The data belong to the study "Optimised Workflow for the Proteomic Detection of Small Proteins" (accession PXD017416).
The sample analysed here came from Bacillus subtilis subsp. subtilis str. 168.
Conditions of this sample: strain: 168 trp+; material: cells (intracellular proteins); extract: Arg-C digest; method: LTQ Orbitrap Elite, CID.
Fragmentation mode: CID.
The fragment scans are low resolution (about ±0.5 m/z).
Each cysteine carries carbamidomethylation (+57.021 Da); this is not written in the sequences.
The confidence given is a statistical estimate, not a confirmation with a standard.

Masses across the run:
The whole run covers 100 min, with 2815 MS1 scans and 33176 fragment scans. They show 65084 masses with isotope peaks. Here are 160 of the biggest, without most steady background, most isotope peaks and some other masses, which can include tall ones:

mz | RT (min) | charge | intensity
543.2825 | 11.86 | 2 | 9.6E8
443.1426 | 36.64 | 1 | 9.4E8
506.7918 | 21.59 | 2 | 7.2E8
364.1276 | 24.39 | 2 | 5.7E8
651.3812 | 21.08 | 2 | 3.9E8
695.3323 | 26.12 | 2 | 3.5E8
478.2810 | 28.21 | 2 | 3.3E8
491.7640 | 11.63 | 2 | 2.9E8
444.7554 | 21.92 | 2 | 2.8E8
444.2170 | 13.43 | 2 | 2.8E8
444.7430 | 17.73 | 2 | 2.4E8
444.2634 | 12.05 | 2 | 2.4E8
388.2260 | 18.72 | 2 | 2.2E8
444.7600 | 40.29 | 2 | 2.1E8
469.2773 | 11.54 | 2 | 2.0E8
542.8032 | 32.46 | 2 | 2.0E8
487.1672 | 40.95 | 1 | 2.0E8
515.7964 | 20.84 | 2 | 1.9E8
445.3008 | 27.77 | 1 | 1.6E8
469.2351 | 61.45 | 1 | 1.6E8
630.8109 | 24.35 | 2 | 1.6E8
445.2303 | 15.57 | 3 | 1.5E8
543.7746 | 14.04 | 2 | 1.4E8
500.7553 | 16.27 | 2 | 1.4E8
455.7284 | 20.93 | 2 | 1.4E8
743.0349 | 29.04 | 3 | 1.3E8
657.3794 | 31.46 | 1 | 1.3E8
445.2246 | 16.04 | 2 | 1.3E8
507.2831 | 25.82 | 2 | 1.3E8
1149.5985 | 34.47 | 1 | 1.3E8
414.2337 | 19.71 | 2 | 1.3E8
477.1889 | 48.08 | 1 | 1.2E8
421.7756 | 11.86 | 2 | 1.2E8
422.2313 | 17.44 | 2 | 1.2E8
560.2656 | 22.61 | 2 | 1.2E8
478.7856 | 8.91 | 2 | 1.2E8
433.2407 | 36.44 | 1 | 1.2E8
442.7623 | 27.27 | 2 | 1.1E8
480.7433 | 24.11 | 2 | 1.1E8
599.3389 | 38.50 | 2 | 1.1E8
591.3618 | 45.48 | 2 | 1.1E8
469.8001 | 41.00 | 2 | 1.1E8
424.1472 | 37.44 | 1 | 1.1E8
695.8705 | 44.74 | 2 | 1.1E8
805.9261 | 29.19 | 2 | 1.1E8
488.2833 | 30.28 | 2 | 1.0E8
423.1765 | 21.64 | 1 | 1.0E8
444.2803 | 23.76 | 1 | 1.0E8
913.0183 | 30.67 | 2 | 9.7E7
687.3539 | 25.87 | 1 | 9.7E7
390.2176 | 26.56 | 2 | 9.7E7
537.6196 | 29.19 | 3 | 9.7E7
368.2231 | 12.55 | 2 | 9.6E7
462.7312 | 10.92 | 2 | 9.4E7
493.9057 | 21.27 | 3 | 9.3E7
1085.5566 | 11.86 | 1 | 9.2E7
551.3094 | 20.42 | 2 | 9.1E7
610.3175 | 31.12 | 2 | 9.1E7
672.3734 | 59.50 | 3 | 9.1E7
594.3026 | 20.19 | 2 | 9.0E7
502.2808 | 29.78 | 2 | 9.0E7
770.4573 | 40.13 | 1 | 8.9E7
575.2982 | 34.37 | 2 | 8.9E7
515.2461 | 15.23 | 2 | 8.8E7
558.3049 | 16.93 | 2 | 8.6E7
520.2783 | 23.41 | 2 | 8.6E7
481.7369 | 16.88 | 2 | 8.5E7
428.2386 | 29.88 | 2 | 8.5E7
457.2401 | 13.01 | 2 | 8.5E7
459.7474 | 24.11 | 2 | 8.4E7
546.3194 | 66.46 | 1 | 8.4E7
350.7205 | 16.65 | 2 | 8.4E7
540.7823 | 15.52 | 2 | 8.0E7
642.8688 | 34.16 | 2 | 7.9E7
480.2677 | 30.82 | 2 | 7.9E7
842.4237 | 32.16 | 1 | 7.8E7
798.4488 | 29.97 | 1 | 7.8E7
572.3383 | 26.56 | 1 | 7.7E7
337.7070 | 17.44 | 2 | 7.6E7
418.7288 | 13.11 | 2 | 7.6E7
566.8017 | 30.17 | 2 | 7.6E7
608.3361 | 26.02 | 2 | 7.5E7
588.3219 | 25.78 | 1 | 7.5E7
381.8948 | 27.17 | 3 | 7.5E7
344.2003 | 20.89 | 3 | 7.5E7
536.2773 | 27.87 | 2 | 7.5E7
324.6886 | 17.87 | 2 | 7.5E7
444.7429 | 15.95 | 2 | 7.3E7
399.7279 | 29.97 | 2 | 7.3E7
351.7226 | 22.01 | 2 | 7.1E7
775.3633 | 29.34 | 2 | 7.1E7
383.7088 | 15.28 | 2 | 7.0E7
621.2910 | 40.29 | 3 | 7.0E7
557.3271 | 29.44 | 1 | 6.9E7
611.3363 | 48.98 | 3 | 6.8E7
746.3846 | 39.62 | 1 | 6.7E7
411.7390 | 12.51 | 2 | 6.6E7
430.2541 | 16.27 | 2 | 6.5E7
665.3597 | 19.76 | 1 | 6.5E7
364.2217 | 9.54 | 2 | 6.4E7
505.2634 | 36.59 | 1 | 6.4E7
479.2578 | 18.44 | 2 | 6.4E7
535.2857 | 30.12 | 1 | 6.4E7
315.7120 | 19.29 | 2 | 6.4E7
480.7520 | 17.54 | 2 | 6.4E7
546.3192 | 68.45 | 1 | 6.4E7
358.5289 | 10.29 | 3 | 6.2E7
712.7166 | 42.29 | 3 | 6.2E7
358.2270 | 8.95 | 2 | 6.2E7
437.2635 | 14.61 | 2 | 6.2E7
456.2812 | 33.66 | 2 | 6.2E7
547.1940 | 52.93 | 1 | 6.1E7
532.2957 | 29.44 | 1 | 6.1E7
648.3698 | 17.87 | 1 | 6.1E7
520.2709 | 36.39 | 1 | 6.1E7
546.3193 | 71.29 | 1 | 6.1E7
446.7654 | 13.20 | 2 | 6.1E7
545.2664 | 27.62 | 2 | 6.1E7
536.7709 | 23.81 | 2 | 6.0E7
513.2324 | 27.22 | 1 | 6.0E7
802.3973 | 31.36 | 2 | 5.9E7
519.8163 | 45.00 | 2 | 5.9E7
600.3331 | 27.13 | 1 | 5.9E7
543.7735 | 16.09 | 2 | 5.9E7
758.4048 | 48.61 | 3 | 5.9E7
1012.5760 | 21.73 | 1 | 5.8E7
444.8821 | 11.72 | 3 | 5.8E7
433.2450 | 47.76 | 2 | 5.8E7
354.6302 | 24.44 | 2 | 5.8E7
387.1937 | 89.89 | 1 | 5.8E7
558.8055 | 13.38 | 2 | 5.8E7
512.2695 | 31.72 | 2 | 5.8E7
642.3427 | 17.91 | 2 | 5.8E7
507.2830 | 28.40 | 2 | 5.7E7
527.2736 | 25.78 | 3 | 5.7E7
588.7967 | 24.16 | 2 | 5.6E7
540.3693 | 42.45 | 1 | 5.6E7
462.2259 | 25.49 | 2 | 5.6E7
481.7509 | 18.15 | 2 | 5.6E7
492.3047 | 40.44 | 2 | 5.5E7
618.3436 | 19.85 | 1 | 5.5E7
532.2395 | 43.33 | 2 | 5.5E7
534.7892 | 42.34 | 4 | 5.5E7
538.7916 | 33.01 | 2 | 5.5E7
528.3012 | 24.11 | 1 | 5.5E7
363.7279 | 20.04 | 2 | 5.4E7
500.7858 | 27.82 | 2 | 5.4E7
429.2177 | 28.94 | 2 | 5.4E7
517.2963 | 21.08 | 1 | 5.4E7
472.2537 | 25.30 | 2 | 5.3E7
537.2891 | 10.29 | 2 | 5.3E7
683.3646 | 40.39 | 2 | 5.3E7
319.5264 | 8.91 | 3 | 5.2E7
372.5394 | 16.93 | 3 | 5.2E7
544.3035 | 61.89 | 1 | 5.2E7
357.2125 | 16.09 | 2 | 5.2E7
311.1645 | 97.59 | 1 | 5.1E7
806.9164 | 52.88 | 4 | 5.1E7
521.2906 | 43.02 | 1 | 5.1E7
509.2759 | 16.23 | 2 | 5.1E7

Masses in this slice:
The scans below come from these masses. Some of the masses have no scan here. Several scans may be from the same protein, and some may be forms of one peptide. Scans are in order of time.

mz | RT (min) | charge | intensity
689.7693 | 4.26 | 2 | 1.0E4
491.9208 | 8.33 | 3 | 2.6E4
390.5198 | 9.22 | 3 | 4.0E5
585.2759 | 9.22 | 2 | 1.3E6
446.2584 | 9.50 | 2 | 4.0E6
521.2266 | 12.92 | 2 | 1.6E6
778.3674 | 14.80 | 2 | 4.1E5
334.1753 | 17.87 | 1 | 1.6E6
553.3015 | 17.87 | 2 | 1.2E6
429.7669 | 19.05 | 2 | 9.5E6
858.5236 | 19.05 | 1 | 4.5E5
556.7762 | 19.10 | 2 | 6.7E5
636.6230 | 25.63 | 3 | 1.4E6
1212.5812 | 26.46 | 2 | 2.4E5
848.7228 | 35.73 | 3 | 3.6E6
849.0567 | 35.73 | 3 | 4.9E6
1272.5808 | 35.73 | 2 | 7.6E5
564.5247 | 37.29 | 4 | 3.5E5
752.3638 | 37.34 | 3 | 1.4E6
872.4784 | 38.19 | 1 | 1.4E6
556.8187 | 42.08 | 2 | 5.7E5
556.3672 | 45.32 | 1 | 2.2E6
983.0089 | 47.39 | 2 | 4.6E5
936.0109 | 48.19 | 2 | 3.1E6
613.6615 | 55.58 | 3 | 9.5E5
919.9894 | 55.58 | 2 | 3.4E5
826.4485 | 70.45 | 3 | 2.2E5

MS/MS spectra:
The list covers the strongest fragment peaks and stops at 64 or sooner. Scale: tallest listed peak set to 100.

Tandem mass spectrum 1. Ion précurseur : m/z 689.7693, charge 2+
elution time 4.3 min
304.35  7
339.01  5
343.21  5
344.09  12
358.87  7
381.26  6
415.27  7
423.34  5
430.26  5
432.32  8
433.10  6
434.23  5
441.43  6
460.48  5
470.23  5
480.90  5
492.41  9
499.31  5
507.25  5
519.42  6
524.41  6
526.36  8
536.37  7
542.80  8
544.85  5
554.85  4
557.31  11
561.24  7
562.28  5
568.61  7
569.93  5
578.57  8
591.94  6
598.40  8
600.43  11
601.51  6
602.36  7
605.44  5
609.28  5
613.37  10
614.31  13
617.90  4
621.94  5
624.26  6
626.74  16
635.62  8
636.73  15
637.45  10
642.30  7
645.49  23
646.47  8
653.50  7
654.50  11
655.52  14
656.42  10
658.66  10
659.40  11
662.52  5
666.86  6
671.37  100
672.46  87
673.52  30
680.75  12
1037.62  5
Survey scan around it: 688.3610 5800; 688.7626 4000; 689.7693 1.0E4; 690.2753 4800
Proposed peptide: none found

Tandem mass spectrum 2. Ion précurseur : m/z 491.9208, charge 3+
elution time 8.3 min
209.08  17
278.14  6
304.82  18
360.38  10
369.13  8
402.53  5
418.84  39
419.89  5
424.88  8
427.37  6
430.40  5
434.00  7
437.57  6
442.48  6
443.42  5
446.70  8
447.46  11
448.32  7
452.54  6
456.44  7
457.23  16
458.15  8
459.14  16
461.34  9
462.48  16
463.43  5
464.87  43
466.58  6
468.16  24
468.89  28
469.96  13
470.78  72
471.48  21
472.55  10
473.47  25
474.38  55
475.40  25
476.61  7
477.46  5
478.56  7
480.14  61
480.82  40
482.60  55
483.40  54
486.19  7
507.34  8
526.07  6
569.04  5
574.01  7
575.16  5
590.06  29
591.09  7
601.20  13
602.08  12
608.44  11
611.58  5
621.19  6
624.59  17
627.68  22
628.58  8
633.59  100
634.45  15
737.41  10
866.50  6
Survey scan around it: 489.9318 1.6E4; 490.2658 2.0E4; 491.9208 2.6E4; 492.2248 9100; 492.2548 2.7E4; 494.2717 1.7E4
Proposed peptide: AHSKIAEETGM[+15.9949]KR
Estimated probability: 99%
Assignments:
- y4, 507.34
- y10^2+, 590.06
- y11^2+, 633.59
- b2, 209.08
- b3-H2O, 278.14
- b6^2+ or y5^2+, 304.82
- b7-H2O^2+ or y6-H2O^2+, 360.38
- b6 or y5, 608.44
- y6 or b7, 737.41

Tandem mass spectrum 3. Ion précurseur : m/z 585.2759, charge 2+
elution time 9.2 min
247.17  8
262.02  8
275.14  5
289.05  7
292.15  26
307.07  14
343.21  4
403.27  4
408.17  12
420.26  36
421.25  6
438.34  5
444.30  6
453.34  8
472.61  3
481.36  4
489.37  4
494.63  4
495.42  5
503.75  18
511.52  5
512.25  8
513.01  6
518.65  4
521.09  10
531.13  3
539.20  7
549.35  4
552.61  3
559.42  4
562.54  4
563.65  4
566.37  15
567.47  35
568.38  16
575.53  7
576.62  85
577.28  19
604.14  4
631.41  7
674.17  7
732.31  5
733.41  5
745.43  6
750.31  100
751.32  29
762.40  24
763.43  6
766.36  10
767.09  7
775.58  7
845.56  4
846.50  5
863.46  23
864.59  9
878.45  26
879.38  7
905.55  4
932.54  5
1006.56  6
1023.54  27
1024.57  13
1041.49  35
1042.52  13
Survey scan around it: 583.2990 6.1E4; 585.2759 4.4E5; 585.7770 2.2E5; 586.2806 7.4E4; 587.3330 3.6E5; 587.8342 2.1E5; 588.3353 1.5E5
Proposed peptide: KYKPNMTCQ
Estimated probability: 99%
Assignments:
- y2, 307.07
- y3, 408.17
- y4, 539.20
- y6, 750.31
- y7, 878.45
- y8, 1041.49
- b2, 292.15
- b3, 420.26
- b5, 631.41
- b6, 762.40
- b7, 863.46
- b8, 1023.54
- y2-H2O, 289.05
- y6-H2O, 732.31
- b2-NH3, 275.14
- b3-NH3, 403.27
- b6-NH3, 745.43
- b7-NH3, 846.50
- b8-NH3, 1006.56
- a4, 489.37
- b8^2+ or y8-H2O^2+, 512.25
- prec-H2O^2+, 576.62
- b3 iso1, 421.25
- y6 iso1, 751.32
- b6 iso1, 763.43
- b7 iso1, 864.59
- y7 iso1, 879.38
- b8 iso1, 1024.57
- y8 iso1, 1042.52

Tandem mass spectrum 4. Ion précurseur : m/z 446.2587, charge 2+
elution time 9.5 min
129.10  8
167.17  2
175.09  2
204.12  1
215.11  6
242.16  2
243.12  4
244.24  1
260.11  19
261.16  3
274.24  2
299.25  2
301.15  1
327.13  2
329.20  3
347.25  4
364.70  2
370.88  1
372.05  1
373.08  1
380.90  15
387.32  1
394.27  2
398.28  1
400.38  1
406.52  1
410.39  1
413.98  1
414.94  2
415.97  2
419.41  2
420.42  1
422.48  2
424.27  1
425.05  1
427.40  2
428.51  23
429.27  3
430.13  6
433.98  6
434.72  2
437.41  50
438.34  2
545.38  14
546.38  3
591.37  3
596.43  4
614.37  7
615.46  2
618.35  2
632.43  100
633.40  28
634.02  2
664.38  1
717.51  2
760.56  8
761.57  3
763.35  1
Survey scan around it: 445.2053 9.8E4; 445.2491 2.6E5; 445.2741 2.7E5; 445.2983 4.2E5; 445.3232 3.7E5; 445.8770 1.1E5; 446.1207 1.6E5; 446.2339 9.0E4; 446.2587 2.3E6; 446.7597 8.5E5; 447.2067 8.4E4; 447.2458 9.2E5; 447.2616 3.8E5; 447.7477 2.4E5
Proposed peptide: MKSTGIVR
Estimated probability: 99%
Assignments:
- y1, 175.09
- y5, 545.38
- y6, 632.43
- y7, 760.56
- y7^2+, 380.90
- b2, 260.11
- b3, 347.25
- b7, 717.51
- y4-NH3, 427.40
- y6-H2O, 614.37
- b2-NH3, 243.12
- b3-H2O, 329.20
- prec-H2O^2+, 437.41
- y5 iso1, 546.38
- y6 iso1, 633.40
- y7 iso1, 761.57

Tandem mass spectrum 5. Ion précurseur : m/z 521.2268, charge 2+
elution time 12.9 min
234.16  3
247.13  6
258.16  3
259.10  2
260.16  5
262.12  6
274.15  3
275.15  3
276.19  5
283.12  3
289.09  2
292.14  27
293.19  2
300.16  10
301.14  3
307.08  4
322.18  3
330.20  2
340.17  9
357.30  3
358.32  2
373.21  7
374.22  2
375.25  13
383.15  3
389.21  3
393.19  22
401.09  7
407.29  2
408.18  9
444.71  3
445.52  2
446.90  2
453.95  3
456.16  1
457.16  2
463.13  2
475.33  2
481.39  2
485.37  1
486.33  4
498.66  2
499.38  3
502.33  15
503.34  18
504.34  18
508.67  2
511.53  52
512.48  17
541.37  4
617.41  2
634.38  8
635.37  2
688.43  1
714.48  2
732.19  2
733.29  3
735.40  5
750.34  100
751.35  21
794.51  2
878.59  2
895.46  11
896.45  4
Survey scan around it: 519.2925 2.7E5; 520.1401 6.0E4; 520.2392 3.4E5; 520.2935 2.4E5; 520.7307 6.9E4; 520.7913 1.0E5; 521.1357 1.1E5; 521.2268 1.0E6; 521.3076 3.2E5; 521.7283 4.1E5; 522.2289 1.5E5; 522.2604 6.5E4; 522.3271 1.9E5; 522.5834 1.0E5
Relative to scan 3, this peptide measures about 128.10 Da lighter. Recurring here: scan 3's y2, y3 and y6. Shifted by that mass: scan 3's b3 to 292.14 (b2 here), b5 to 503.34 (b4 here), b6 to 634.38 (b5 here), b7 to 735.40 (b6 here), b8 to 895.46 (b7 here).
Proposed peptide: YKPNMTCQ
Estimated probability: 99%
Assignments:
- y2, 307.08
- y3, 408.18
- y6, 750.34
- b2, 292.14
- b3, 389.21
- b4, 503.34
- b5, 634.38
- b6, 735.40
- b7, 895.46
- y6-NH3, 733.29
- b2-H2O, 274.15
- b4-NH3, 486.33
- a4, 475.33
- y6 iso1, 751.35
- b7 iso1, 896.45

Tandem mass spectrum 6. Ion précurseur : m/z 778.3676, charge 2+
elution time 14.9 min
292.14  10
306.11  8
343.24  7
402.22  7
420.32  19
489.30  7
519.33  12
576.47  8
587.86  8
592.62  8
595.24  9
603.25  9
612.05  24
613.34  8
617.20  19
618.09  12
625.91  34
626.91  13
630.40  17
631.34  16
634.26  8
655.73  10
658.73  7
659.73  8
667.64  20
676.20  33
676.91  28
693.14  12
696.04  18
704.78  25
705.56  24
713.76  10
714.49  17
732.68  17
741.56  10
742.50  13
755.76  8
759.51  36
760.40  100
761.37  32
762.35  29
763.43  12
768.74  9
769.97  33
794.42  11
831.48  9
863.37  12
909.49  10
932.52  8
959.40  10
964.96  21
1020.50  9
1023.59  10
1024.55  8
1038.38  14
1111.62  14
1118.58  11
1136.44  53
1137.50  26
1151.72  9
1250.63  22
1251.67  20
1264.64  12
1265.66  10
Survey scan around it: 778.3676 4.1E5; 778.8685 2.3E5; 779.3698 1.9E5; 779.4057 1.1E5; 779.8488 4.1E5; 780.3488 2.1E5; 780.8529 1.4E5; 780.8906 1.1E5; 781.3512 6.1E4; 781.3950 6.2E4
Against scan 3, this peptide measures about 386.18 Da heavier. The peaks in common include that scan's b2, b3, b5, b7 and b8. Shifted by that mass: that scan's y2 to 693.14 (y6 here), y3 to 794.42 (y7 here), y6 to 1136.44 (y10 here), y7 to 1264.64 (y11 here).
Proposed peptide: KYKPNMTCQVTGE
Estimated probability: 99%
Assignments:
- y3, 306.11
- y6, 693.14
- y7, 794.42
- y10, 1136.44
- y11, 1264.64
- y12^2+, 714.49
- b2, 292.14
- b3, 420.32
- b5, 631.34
- b7, 863.37
- b8, 1023.59
- b10, 1250.63
- b10^2+, 625.91
- b3-H2O, 402.22
- b5-H2O, 613.34
- a4, 489.30
- a5, 603.25
- y6-NH3 or b11^2+, 676.20
- b8 iso1, 1024.55
- y10 iso1, 1137.50
- b10 iso1, 1251.67
- y11 iso1, 1265.66

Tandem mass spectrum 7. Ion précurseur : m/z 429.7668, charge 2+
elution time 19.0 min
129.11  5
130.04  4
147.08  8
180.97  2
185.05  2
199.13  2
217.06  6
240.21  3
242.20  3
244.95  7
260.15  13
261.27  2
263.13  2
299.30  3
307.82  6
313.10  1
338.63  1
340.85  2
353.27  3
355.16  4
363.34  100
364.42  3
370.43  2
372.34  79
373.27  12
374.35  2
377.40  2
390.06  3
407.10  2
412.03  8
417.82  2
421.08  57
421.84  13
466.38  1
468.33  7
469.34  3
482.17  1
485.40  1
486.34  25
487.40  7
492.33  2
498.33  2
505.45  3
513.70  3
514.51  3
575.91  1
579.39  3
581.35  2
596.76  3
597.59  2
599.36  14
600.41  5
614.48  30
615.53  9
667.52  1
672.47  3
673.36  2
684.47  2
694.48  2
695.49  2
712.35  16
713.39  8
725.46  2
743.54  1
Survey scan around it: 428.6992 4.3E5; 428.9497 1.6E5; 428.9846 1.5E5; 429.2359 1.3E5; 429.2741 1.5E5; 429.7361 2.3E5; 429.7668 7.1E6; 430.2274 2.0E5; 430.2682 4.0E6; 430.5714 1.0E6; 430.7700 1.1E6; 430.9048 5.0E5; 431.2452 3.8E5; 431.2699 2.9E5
Proposed peptide: DEKIILK
Estimated probability: 99%
Assignments:
- y1, 147.08
- y2, 260.15
- y3, 373.27
- y4, 486.34
- y5, 614.48
- y5^2+, 307.82
- y6^2+, 372.34
- b5, 599.36
- b6, 712.35
- y1-H2O, 129.11
- y2-H2O, 242.20
- y6-H2O, 725.46
- y6-H2O^2+, 363.34
- b3-H2O, 355.16
- b6-H2O, 694.48
- a2, 217.06
- prec-H2O^2+, 421.08
- y3 iso1, 374.35
- y4 iso1, 487.40
- b5 iso1, 600.41
- y5 iso1, 615.53
- b6 iso1, 713.39

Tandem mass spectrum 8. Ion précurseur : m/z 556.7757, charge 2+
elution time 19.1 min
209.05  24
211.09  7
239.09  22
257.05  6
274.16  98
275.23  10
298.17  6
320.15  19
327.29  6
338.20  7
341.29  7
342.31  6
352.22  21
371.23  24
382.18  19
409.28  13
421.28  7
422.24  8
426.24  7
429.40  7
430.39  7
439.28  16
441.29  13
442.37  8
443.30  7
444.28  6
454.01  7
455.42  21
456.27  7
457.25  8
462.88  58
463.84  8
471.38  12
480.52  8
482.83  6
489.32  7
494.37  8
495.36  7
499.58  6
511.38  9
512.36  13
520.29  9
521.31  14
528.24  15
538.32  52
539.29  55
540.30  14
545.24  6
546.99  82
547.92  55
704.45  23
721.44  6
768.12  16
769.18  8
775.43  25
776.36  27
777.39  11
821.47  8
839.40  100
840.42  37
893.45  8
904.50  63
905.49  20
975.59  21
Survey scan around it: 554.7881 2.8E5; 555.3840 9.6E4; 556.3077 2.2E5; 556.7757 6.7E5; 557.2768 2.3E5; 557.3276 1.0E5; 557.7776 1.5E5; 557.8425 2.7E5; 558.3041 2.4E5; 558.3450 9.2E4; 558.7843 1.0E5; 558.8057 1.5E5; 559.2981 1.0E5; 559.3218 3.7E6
Proposed peptide: HAEAFPADVR
Estimated probability: 99%
Assignments:
- y2, 274.16
- y6, 704.45
- y7, 775.43
- y8, 904.50
- y9, 975.59
- b2, 209.05
- b3, 338.20
- b4, 409.28
- b8, 839.40
- y3-H2O, 371.23
- b3-H2O, 320.15
- b5-H2O, 538.32
- b8-H2O, 821.47
- b8 iso1, 840.42
- y8 iso1, 905.49

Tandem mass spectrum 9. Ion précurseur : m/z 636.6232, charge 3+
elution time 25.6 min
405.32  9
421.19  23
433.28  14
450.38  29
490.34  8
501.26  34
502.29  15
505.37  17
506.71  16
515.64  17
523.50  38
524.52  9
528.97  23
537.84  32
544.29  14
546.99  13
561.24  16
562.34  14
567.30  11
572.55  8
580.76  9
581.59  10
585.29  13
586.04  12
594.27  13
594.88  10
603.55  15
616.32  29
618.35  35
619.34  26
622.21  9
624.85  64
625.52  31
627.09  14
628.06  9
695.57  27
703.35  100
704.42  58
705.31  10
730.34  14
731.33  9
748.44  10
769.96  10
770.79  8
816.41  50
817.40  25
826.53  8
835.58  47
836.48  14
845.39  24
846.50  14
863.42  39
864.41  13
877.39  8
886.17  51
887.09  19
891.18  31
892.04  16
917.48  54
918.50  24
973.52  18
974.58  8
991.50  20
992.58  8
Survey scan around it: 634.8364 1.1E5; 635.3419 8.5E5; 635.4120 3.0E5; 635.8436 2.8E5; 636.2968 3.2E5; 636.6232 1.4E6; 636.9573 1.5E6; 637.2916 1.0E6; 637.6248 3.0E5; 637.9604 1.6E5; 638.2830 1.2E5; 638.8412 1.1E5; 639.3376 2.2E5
Proposed peptide: HTMNTYDKTISDYYR
Estimated probability: 99%
Assignments:
- y3, 501.26
- y4, 616.32
- y5, 703.35
- y6, 816.41
- y7, 917.48
- y8^2+, 523.50
- y9^2+, 580.76
- y12^2+, 769.96
- y13^2+, 835.58
- y14^2+, 886.17
- b5, 585.29
- b6, 748.44
- b7, 863.42
- b8, 991.50
- b9^2+, 546.99
- b10^2+, 603.55
- b5-H2O, 567.30
- b6-H2O, 730.34
- b7-H2O, 845.39
- b9-H2O^2+, 537.84
- y3 iso1, 502.29
- y6 iso1, 817.40
- b7-H2O iso1, 846.50
- b7 iso1, 864.41
- y7 iso1, 918.50
- b8 iso1, 992.58

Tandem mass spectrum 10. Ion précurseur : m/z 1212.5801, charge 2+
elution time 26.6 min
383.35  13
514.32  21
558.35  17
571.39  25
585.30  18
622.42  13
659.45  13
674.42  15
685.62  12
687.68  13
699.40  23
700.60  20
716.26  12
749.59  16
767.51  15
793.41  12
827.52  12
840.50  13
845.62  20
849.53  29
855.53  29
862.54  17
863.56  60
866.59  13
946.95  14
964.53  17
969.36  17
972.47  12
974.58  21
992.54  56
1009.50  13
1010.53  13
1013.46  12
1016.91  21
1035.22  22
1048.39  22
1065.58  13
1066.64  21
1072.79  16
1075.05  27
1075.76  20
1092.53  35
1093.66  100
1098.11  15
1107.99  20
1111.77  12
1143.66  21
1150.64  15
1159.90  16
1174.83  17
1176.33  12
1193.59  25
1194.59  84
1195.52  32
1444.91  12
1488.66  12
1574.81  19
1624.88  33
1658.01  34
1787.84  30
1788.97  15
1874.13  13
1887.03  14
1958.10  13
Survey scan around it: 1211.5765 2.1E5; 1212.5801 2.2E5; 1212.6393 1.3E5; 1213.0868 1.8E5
Proposed peptide: LPKQAVYHENTYNVNTDDFR
Estimated probability: 99%
Assignments:
- y6, 767.51
- y7, 866.59
- y9, 1143.66
- y13, 1624.88
- y14, 1787.84
- y15, 1887.03
- y16, 1958.10
- b9, 1066.64
- b12, 1444.91
- b14, 1658.01
- y7-NH3, 849.53
- y14 iso1, 1788.97

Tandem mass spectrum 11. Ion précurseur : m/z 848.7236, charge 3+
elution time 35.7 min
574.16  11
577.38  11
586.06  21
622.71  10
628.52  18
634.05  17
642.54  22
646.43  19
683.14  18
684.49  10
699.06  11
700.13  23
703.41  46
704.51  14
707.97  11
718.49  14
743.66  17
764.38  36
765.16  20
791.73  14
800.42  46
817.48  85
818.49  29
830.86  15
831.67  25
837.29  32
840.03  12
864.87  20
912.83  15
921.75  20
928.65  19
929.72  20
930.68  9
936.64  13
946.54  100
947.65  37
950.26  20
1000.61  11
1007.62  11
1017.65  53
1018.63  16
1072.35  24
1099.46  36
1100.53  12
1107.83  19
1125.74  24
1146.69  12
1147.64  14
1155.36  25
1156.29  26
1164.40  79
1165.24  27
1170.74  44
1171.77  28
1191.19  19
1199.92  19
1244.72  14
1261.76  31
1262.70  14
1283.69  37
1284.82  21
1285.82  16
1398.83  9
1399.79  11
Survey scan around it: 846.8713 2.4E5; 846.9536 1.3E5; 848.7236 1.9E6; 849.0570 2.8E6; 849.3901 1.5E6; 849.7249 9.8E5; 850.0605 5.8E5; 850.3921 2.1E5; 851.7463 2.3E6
Proposed peptide: MYLERENYAIDEAENGDEAIAK
Estimated probability: 99%
Assignments:
- y6, 646.43
- y7, 703.41
- y8, 817.48
- y9, 946.54
- y10, 1017.65
- y11, 1146.69
- y11^2+, 574.16
- y12, 1261.76
- y20^2+, 1125.74
- b7, 936.64
- b8, 1099.46
- b9, 1170.74
- b9^2+, 586.06
- b10, 1283.69
- b10^2+, 642.54
- b11, 1398.83
- b11^2+, 700.13
- b12^2+, 764.38
- b15^2+, 921.75
- b16^2+, 950.26
- b17^2+, 1007.62
- b18^2+, 1072.35
- b19^2+, 1107.83
- b20^2+, 1164.40
- b21^2+, 1199.92
- y7 iso1, 704.51
- y8 iso1, 818.49
- y9 iso1, 947.65
- y10 iso1, 1018.63
- b8 iso1, 1100.53
- b9 iso1, 1171.77
- y12 iso1, 1262.70
- b10 iso1, 1284.82

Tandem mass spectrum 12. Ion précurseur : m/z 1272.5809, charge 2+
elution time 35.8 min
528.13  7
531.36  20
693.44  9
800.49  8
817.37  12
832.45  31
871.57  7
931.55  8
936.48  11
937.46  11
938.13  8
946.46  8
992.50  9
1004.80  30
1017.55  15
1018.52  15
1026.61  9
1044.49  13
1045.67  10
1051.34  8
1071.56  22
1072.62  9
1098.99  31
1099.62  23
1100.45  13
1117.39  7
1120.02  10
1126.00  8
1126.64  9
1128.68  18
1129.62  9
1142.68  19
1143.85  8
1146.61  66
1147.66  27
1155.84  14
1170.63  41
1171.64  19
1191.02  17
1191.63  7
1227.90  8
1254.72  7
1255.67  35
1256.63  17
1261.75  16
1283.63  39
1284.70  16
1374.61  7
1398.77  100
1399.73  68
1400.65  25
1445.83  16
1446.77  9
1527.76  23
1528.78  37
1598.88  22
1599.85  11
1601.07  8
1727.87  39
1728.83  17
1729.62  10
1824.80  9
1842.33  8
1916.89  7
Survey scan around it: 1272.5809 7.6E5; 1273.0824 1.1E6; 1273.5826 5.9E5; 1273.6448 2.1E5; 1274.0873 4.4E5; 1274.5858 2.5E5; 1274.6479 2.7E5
Same neutral mass as scan 11, in a different charge state and at about the same time. The peaks in common include scan 11's b9, b10, b11, y8, y9, y10, y11 and y12.
Proposed peptide: MYLERENYAIDEAENGDEAIAK
Estimated probability: 99%
Assignments:
- y5, 531.36
- y8, 817.37
- y9, 946.46
- y10, 1017.55
- y11, 1146.61
- y12, 1261.75
- y13, 1374.61
- y14, 1445.83
- y18^2+, 1004.80
- b5, 693.44
- b7, 936.48
- b8, 1099.62
- b9, 1170.63
- b10, 1283.63
- b11, 1398.77
- b12, 1527.76
- b13, 1598.88
- b14, 1727.87
- y8-NH3, 800.49
- y11-H2O, 1128.68
- b15-NH3, 1824.80
- a8, 1071.56
- a9, 1142.68
- a10, 1255.67
- b8 iso1, 1100.45
- y11 iso1, 1147.66
- b9 iso1, 1171.64
- b10 iso1, 1284.70
- b11 iso1, 1399.73
- y14 iso1, 1446.77
- b13 iso1, 1599.85
- b14 iso1, 1728.83

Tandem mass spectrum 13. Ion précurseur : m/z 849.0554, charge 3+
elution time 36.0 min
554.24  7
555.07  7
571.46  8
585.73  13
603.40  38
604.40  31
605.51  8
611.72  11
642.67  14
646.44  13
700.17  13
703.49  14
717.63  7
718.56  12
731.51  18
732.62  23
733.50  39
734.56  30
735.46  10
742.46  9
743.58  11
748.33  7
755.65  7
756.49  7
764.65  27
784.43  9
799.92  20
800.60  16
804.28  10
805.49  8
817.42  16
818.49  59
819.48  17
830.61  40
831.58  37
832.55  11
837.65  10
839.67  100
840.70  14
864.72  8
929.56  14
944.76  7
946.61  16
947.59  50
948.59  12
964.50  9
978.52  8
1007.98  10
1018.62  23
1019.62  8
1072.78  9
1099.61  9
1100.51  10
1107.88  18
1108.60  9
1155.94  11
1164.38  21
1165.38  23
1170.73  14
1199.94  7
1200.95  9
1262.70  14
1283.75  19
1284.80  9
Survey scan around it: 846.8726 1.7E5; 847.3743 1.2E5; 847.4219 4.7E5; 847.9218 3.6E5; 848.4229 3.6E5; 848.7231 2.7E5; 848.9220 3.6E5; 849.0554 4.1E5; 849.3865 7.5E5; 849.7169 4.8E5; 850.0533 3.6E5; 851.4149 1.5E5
Relative to scan 11, the neutral mass is about 1.00 Da heavier. Shared peaks include that scan's b10, b10^2+, b11^2+, b12^2+, b17^2+, b18^2+, y6 and y7.
Proposed peptide: MYLERENYAIDEAEN[+0.9840]GDEAIAK
Estimated probability: 95%
Assignments:
- y6, 646.44
- y7, 703.49
- y8, 818.49
- y9, 947.59
- y10, 1018.62
- y12, 1262.70
- b8, 1099.61
- b9, 1170.73
- b10, 1283.75
- b10^2+, 642.67
- b11^2+, 700.17
- b12^2+, 764.65
- b14^2+, 864.72
- b17^2+, 1007.98
- b18^2+, 1072.78
- y9-H2O, 929.56
- b12-H2O^2+, 755.65
- y8 iso1, 819.48
- y9 iso1, 948.59
- y10 iso1, 1019.62
- b10 iso1, 1284.80

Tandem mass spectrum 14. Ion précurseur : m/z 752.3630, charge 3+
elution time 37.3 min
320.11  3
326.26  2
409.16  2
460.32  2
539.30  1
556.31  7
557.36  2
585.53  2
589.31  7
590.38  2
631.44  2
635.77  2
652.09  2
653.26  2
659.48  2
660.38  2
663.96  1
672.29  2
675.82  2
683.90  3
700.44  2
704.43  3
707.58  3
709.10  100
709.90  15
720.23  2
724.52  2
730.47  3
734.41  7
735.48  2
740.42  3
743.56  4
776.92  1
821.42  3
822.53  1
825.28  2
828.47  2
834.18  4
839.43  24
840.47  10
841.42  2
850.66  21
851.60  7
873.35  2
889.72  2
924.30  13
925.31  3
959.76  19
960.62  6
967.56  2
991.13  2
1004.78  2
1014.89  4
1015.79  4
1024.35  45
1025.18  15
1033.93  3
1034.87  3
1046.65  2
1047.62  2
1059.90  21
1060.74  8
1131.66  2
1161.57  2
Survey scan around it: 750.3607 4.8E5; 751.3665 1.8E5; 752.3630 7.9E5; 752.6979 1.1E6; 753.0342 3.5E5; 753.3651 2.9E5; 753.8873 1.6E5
Proposed peptide: HAEAFPADVRDSAAIDEITAR
Estimated probability: 90%
Assignments:
- y5, 589.31
- y6, 704.43
- y10, 1046.65
- y13^2+, 709.10
- y16^2+, 850.66
- y17^2+, 924.30
- y19^2+, 1024.35
- y20^2+, 1059.90
- b4, 409.16
- b5, 556.31
- b6, 653.26
- b8, 839.43
- b16^2+, 834.18
- b3-H2O, 320.11
- b8-H2O, 821.42
- y18^2+ or y9, 959.76
- b5 iso1, 557.36
- y5 iso1, 590.38
- b8-H2O iso1, 822.53
- b8 iso1, 840.47

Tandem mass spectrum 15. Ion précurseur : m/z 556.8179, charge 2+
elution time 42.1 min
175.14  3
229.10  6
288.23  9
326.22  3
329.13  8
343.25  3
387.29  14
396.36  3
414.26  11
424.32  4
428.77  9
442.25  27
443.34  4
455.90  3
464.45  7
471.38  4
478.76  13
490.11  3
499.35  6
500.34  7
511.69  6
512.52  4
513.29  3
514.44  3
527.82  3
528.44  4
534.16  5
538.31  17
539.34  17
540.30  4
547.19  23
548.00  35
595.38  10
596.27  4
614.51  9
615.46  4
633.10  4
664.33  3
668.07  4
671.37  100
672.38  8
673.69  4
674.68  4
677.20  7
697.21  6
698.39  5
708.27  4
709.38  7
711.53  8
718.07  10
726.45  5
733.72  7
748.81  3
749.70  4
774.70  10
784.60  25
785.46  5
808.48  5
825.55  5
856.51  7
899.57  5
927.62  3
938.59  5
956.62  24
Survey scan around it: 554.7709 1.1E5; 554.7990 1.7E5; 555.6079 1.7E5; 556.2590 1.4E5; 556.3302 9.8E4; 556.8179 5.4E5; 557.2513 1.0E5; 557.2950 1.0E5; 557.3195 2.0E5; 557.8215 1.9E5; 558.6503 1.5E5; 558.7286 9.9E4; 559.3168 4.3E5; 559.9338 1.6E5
Proposed peptide: GVGDIGNIVLR
Estimated probability: 90%
Assignments:
- y1, 175.14
- y2, 288.23
- y3, 387.29
- y4, 500.34
- y5, 614.51
- y6, 671.37
- y7, 784.60
- y8, 899.57
- y9, 956.62
- y9^2+, 478.76
- b4, 329.13
- b5, 442.25
- b6, 499.35
- b8, 726.45
- b9, 825.55
- b5-H2O, 424.32
- b7-H2O, 595.38
- b8-NH3, 709.38
- b9-NH3, 808.48
- a5, 414.26
- prec-H2O^2+, 548.00
- b5 iso1, 443.34
- y5 iso1, 615.46
- y6 iso1, 672.38
- y7 iso1, 785.46

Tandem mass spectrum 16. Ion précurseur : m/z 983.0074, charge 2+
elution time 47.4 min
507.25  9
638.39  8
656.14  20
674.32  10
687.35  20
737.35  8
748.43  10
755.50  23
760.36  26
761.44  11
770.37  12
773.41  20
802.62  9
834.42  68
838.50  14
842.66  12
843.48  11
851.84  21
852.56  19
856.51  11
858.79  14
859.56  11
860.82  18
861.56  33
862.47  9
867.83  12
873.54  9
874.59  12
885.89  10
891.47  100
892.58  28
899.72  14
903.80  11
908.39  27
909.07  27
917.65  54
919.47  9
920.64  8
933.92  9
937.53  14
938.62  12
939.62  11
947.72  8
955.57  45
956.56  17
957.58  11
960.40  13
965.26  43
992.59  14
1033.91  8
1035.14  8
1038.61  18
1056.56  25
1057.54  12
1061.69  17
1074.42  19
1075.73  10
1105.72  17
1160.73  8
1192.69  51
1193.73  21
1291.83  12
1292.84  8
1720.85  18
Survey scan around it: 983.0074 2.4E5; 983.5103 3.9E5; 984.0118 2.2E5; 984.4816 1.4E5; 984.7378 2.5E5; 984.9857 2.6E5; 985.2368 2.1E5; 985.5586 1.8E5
Proposed peptide: VTADGTEVSLTPKEYELL
Estimated probability: 99%
Assignments:
- y7, 891.47
- y8, 992.59
- y9, 1105.72
- y10, 1192.69
- y11, 1291.83
- b7, 674.32
- b8, 773.41
- b16, 1720.85
- b17^2+, 917.65
- y7-H2O, 873.54
- b10-H2O, 955.57
- b11-H2O, 1056.56
- y7 iso1, 892.58
- b10-H2O iso1, 956.56
- b11-H2O iso1, 1057.54
- y10 iso1, 1193.73
- y11 iso1, 1292.84

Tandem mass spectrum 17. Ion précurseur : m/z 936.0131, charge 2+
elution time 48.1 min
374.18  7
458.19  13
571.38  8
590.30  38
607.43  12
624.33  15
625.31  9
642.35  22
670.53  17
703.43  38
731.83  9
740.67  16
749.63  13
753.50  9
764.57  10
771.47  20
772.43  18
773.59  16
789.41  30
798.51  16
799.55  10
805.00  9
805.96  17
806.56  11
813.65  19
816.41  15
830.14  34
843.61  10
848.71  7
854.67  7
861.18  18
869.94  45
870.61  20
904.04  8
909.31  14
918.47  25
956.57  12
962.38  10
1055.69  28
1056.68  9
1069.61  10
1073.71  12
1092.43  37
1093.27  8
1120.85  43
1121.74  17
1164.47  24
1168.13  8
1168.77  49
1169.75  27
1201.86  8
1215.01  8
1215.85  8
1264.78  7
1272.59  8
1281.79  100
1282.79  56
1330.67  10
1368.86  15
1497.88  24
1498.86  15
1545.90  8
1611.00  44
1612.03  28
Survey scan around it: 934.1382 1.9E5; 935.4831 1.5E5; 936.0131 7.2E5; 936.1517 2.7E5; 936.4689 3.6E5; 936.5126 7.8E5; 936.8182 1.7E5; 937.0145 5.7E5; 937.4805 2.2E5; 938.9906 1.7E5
Proposed peptide: LVLSKEGAEQIISEIQN
Estimated probability: 99%
Assignments:
- y3, 374.18
- y5, 590.30
- y6, 703.43
- y7, 816.41
- y9, 1073.71
- y12, 1330.67
- y14, 1545.90
- y15^2+, 830.14
- b6, 670.53
- b8, 798.51
- b10, 1055.69
- b11, 1168.77
- b12, 1281.79
- b13, 1368.86
- b14, 1497.88
- b14^2+, 749.63
- b15, 1611.00
- y14-H2O^2+, 764.57
- b12-NH3, 1264.78
- b8 iso1, 799.55
- b10 iso1, 1056.68
- b11 iso1, 1169.75
- b12 iso1, 1282.79
- b14 iso1, 1498.86
- b15 iso1, 1612.03

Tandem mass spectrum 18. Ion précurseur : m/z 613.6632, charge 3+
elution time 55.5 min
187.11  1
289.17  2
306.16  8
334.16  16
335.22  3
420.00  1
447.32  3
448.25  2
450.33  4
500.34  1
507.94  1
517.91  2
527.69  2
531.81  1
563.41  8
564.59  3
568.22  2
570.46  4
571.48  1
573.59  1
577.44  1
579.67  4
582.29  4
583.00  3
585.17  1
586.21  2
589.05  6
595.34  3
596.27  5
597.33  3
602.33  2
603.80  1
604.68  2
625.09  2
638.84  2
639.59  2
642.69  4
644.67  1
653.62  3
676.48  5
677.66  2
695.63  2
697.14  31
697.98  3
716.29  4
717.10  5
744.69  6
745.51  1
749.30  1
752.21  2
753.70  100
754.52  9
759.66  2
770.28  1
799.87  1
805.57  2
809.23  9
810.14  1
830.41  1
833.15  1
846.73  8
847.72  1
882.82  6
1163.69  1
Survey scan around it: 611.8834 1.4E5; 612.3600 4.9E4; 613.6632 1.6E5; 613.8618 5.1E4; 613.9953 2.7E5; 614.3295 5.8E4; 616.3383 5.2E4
Proposed peptide: FWLSQDKEELLKVFG
Estimated probability: 99%
Assignments:
- y4, 450.33
- y5, 563.41
- y6, 676.48
- y7, 805.57
- y11^2+, 653.62
- y12^2+, 697.14
- y13^2+, 753.70
- y14^2+, 846.73
- b2, 334.16
- b3, 447.32
- b8^2+, 517.91
- b9^2+, 582.29
- b10^2+, 638.84
- b11^2+, 695.63
- b13^2+, 809.23
- b14^2+, 882.82
- a2, 306.16
- y5 iso1, 564.59
- y6 iso1, 677.66

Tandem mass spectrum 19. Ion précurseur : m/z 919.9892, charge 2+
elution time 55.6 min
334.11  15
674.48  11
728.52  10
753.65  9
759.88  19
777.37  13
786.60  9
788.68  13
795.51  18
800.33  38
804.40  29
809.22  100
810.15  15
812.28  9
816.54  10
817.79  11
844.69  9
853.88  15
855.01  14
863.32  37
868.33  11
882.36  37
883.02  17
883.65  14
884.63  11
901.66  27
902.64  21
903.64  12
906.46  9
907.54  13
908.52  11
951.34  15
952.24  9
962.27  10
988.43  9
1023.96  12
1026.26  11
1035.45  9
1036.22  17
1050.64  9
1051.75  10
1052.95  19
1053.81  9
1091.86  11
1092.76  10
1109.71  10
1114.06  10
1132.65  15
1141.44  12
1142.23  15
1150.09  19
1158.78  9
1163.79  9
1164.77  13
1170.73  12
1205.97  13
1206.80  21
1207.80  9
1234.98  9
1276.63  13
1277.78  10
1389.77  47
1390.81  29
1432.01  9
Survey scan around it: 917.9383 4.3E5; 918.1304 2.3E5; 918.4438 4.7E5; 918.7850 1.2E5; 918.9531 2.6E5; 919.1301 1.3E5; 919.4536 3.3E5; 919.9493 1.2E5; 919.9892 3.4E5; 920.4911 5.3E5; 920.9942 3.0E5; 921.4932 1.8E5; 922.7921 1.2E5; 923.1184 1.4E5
Same neutral mass as scan 18, at another charge and at about the same time. Recurring here: that scan's b2, b13^2+, b14^2+ and y13^2+.
Proposed peptide: FWLSQDKEELLKVFG
Estimated probability: 98%
Assignments:
- y13^2+, 753.65
- b2, 334.11
- b6, 777.37
- b10, 1276.63
- b11, 1389.77
- b13^2+, 809.22
- b14^2+, 882.36
- b10 iso1, 1277.78
- b11 iso1, 1390.81

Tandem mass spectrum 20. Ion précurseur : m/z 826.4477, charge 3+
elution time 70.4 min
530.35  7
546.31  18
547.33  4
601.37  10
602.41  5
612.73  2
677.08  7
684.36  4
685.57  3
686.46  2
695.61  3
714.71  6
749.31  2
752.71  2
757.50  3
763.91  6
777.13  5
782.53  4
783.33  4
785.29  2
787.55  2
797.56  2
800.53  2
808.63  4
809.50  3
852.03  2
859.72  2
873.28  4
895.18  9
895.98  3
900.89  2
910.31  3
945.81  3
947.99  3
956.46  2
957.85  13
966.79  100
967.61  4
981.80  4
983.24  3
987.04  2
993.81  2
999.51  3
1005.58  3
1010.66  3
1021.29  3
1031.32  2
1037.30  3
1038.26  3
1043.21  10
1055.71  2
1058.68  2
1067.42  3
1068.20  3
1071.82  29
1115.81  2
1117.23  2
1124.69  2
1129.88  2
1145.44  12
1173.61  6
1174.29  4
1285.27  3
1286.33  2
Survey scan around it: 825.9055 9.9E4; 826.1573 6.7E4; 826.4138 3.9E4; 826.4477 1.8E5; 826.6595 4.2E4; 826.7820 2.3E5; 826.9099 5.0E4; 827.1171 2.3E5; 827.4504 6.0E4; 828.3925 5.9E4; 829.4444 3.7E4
Proposed peptide: NELDKVTEVLQTPDHVLPLFGL
Estimated probability: 90%
Assignments:
- y5, 546.31
- b7, 800.53
- b17^2+, 966.79
- b19^2+, 1071.82
- b20^2+, 1145.44
- b16-H2O^3+ or b16-NH3^3+, 601.37
- b17-H2O^2+ or b17-NH3^2+, 957.85
- y5 iso1, 547.33

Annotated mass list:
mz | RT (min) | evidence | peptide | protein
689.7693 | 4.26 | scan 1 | unknown | -
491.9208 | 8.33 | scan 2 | AHSKIAEETGM[+15.9949]KR | rnjB
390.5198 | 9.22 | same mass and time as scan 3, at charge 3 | KYKPNMTCQ | abrB
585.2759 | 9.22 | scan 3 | KYKPNMTCQ | abrB
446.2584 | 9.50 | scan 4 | MKSTGIVR | abrB
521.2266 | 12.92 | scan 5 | YKPNMTCQ | abrB
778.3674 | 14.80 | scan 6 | KYKPNMTCQVTGE | abrB
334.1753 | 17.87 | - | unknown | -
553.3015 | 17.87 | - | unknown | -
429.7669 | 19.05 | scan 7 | DEKIILK | abrB
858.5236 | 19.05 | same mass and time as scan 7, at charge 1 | DEKIILK | abrB
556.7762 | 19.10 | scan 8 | HAEAFPADVR | dhbA
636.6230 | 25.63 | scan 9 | HTMNTYDKTISDYYR | nfrA1
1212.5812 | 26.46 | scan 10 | LPKQAVYHENTYNVNTDDFR | nfrA1
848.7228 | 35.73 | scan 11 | MYLERENYAIDEAENGDEAIAK | resD
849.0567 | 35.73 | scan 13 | MYLERENYAIDEAEN[+0.9840]GDEAIAK | resD
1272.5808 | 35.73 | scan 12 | MYLERENYAIDEAENGDEAIAK | resD
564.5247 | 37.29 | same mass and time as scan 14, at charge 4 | HAEAFPADVRDSAAIDEITAR | dhbA
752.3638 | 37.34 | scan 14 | HAEAFPADVRDSAAIDEITAR | dhbA
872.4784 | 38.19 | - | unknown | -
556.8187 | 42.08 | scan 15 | GVGDIGNIVLR | rnjB
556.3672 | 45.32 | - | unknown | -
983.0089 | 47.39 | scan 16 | VTADGTEVSLTPKEYELL | resD
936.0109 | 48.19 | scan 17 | LVLSKEGAEQIISEIQN | abrB
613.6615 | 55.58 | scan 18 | FWLSQDKEELLKVFG | luxS
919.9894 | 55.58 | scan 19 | FWLSQDKEELLKVFG | luxS
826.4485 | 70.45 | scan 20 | NELDKVTEVLQTPDHVLPLFGL | nfrA1

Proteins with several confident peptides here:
- Scans 2 and 15: 2 peptides of Ribonuclease J2 (rnjB, O31760). These scans cover residues 398-410 and 446-456 of its 555 residues.
- Scans 3, 4, 5, 6, 7 and 17: 6 peptides of Transition state regulatory protein AbrB (abrB, P08874). These scans cover residues 3-10, 42-61 and 74-90 of its 96 residues.
- Scans 8 and 14: 2 peptides of 2,3-dihydro-2,3-dihydroxybenzoate dehydrogenase (dhbA, P39071). These scans cover residues 58-78 of its 261 residues.
- Scans 9, 10 and 20: 3 peptides of FMN reductase (NADPH) (nfrA1, P39605). These scans cover residues 140-161 and 176-210 of its 249 residues.
- Scans 11, 12, 13 and 16: 2 peptides of Transcriptional regulatory protein ResD (resD, P35163). These scans cover residues 24-45 and 154-171 of its 240 residues.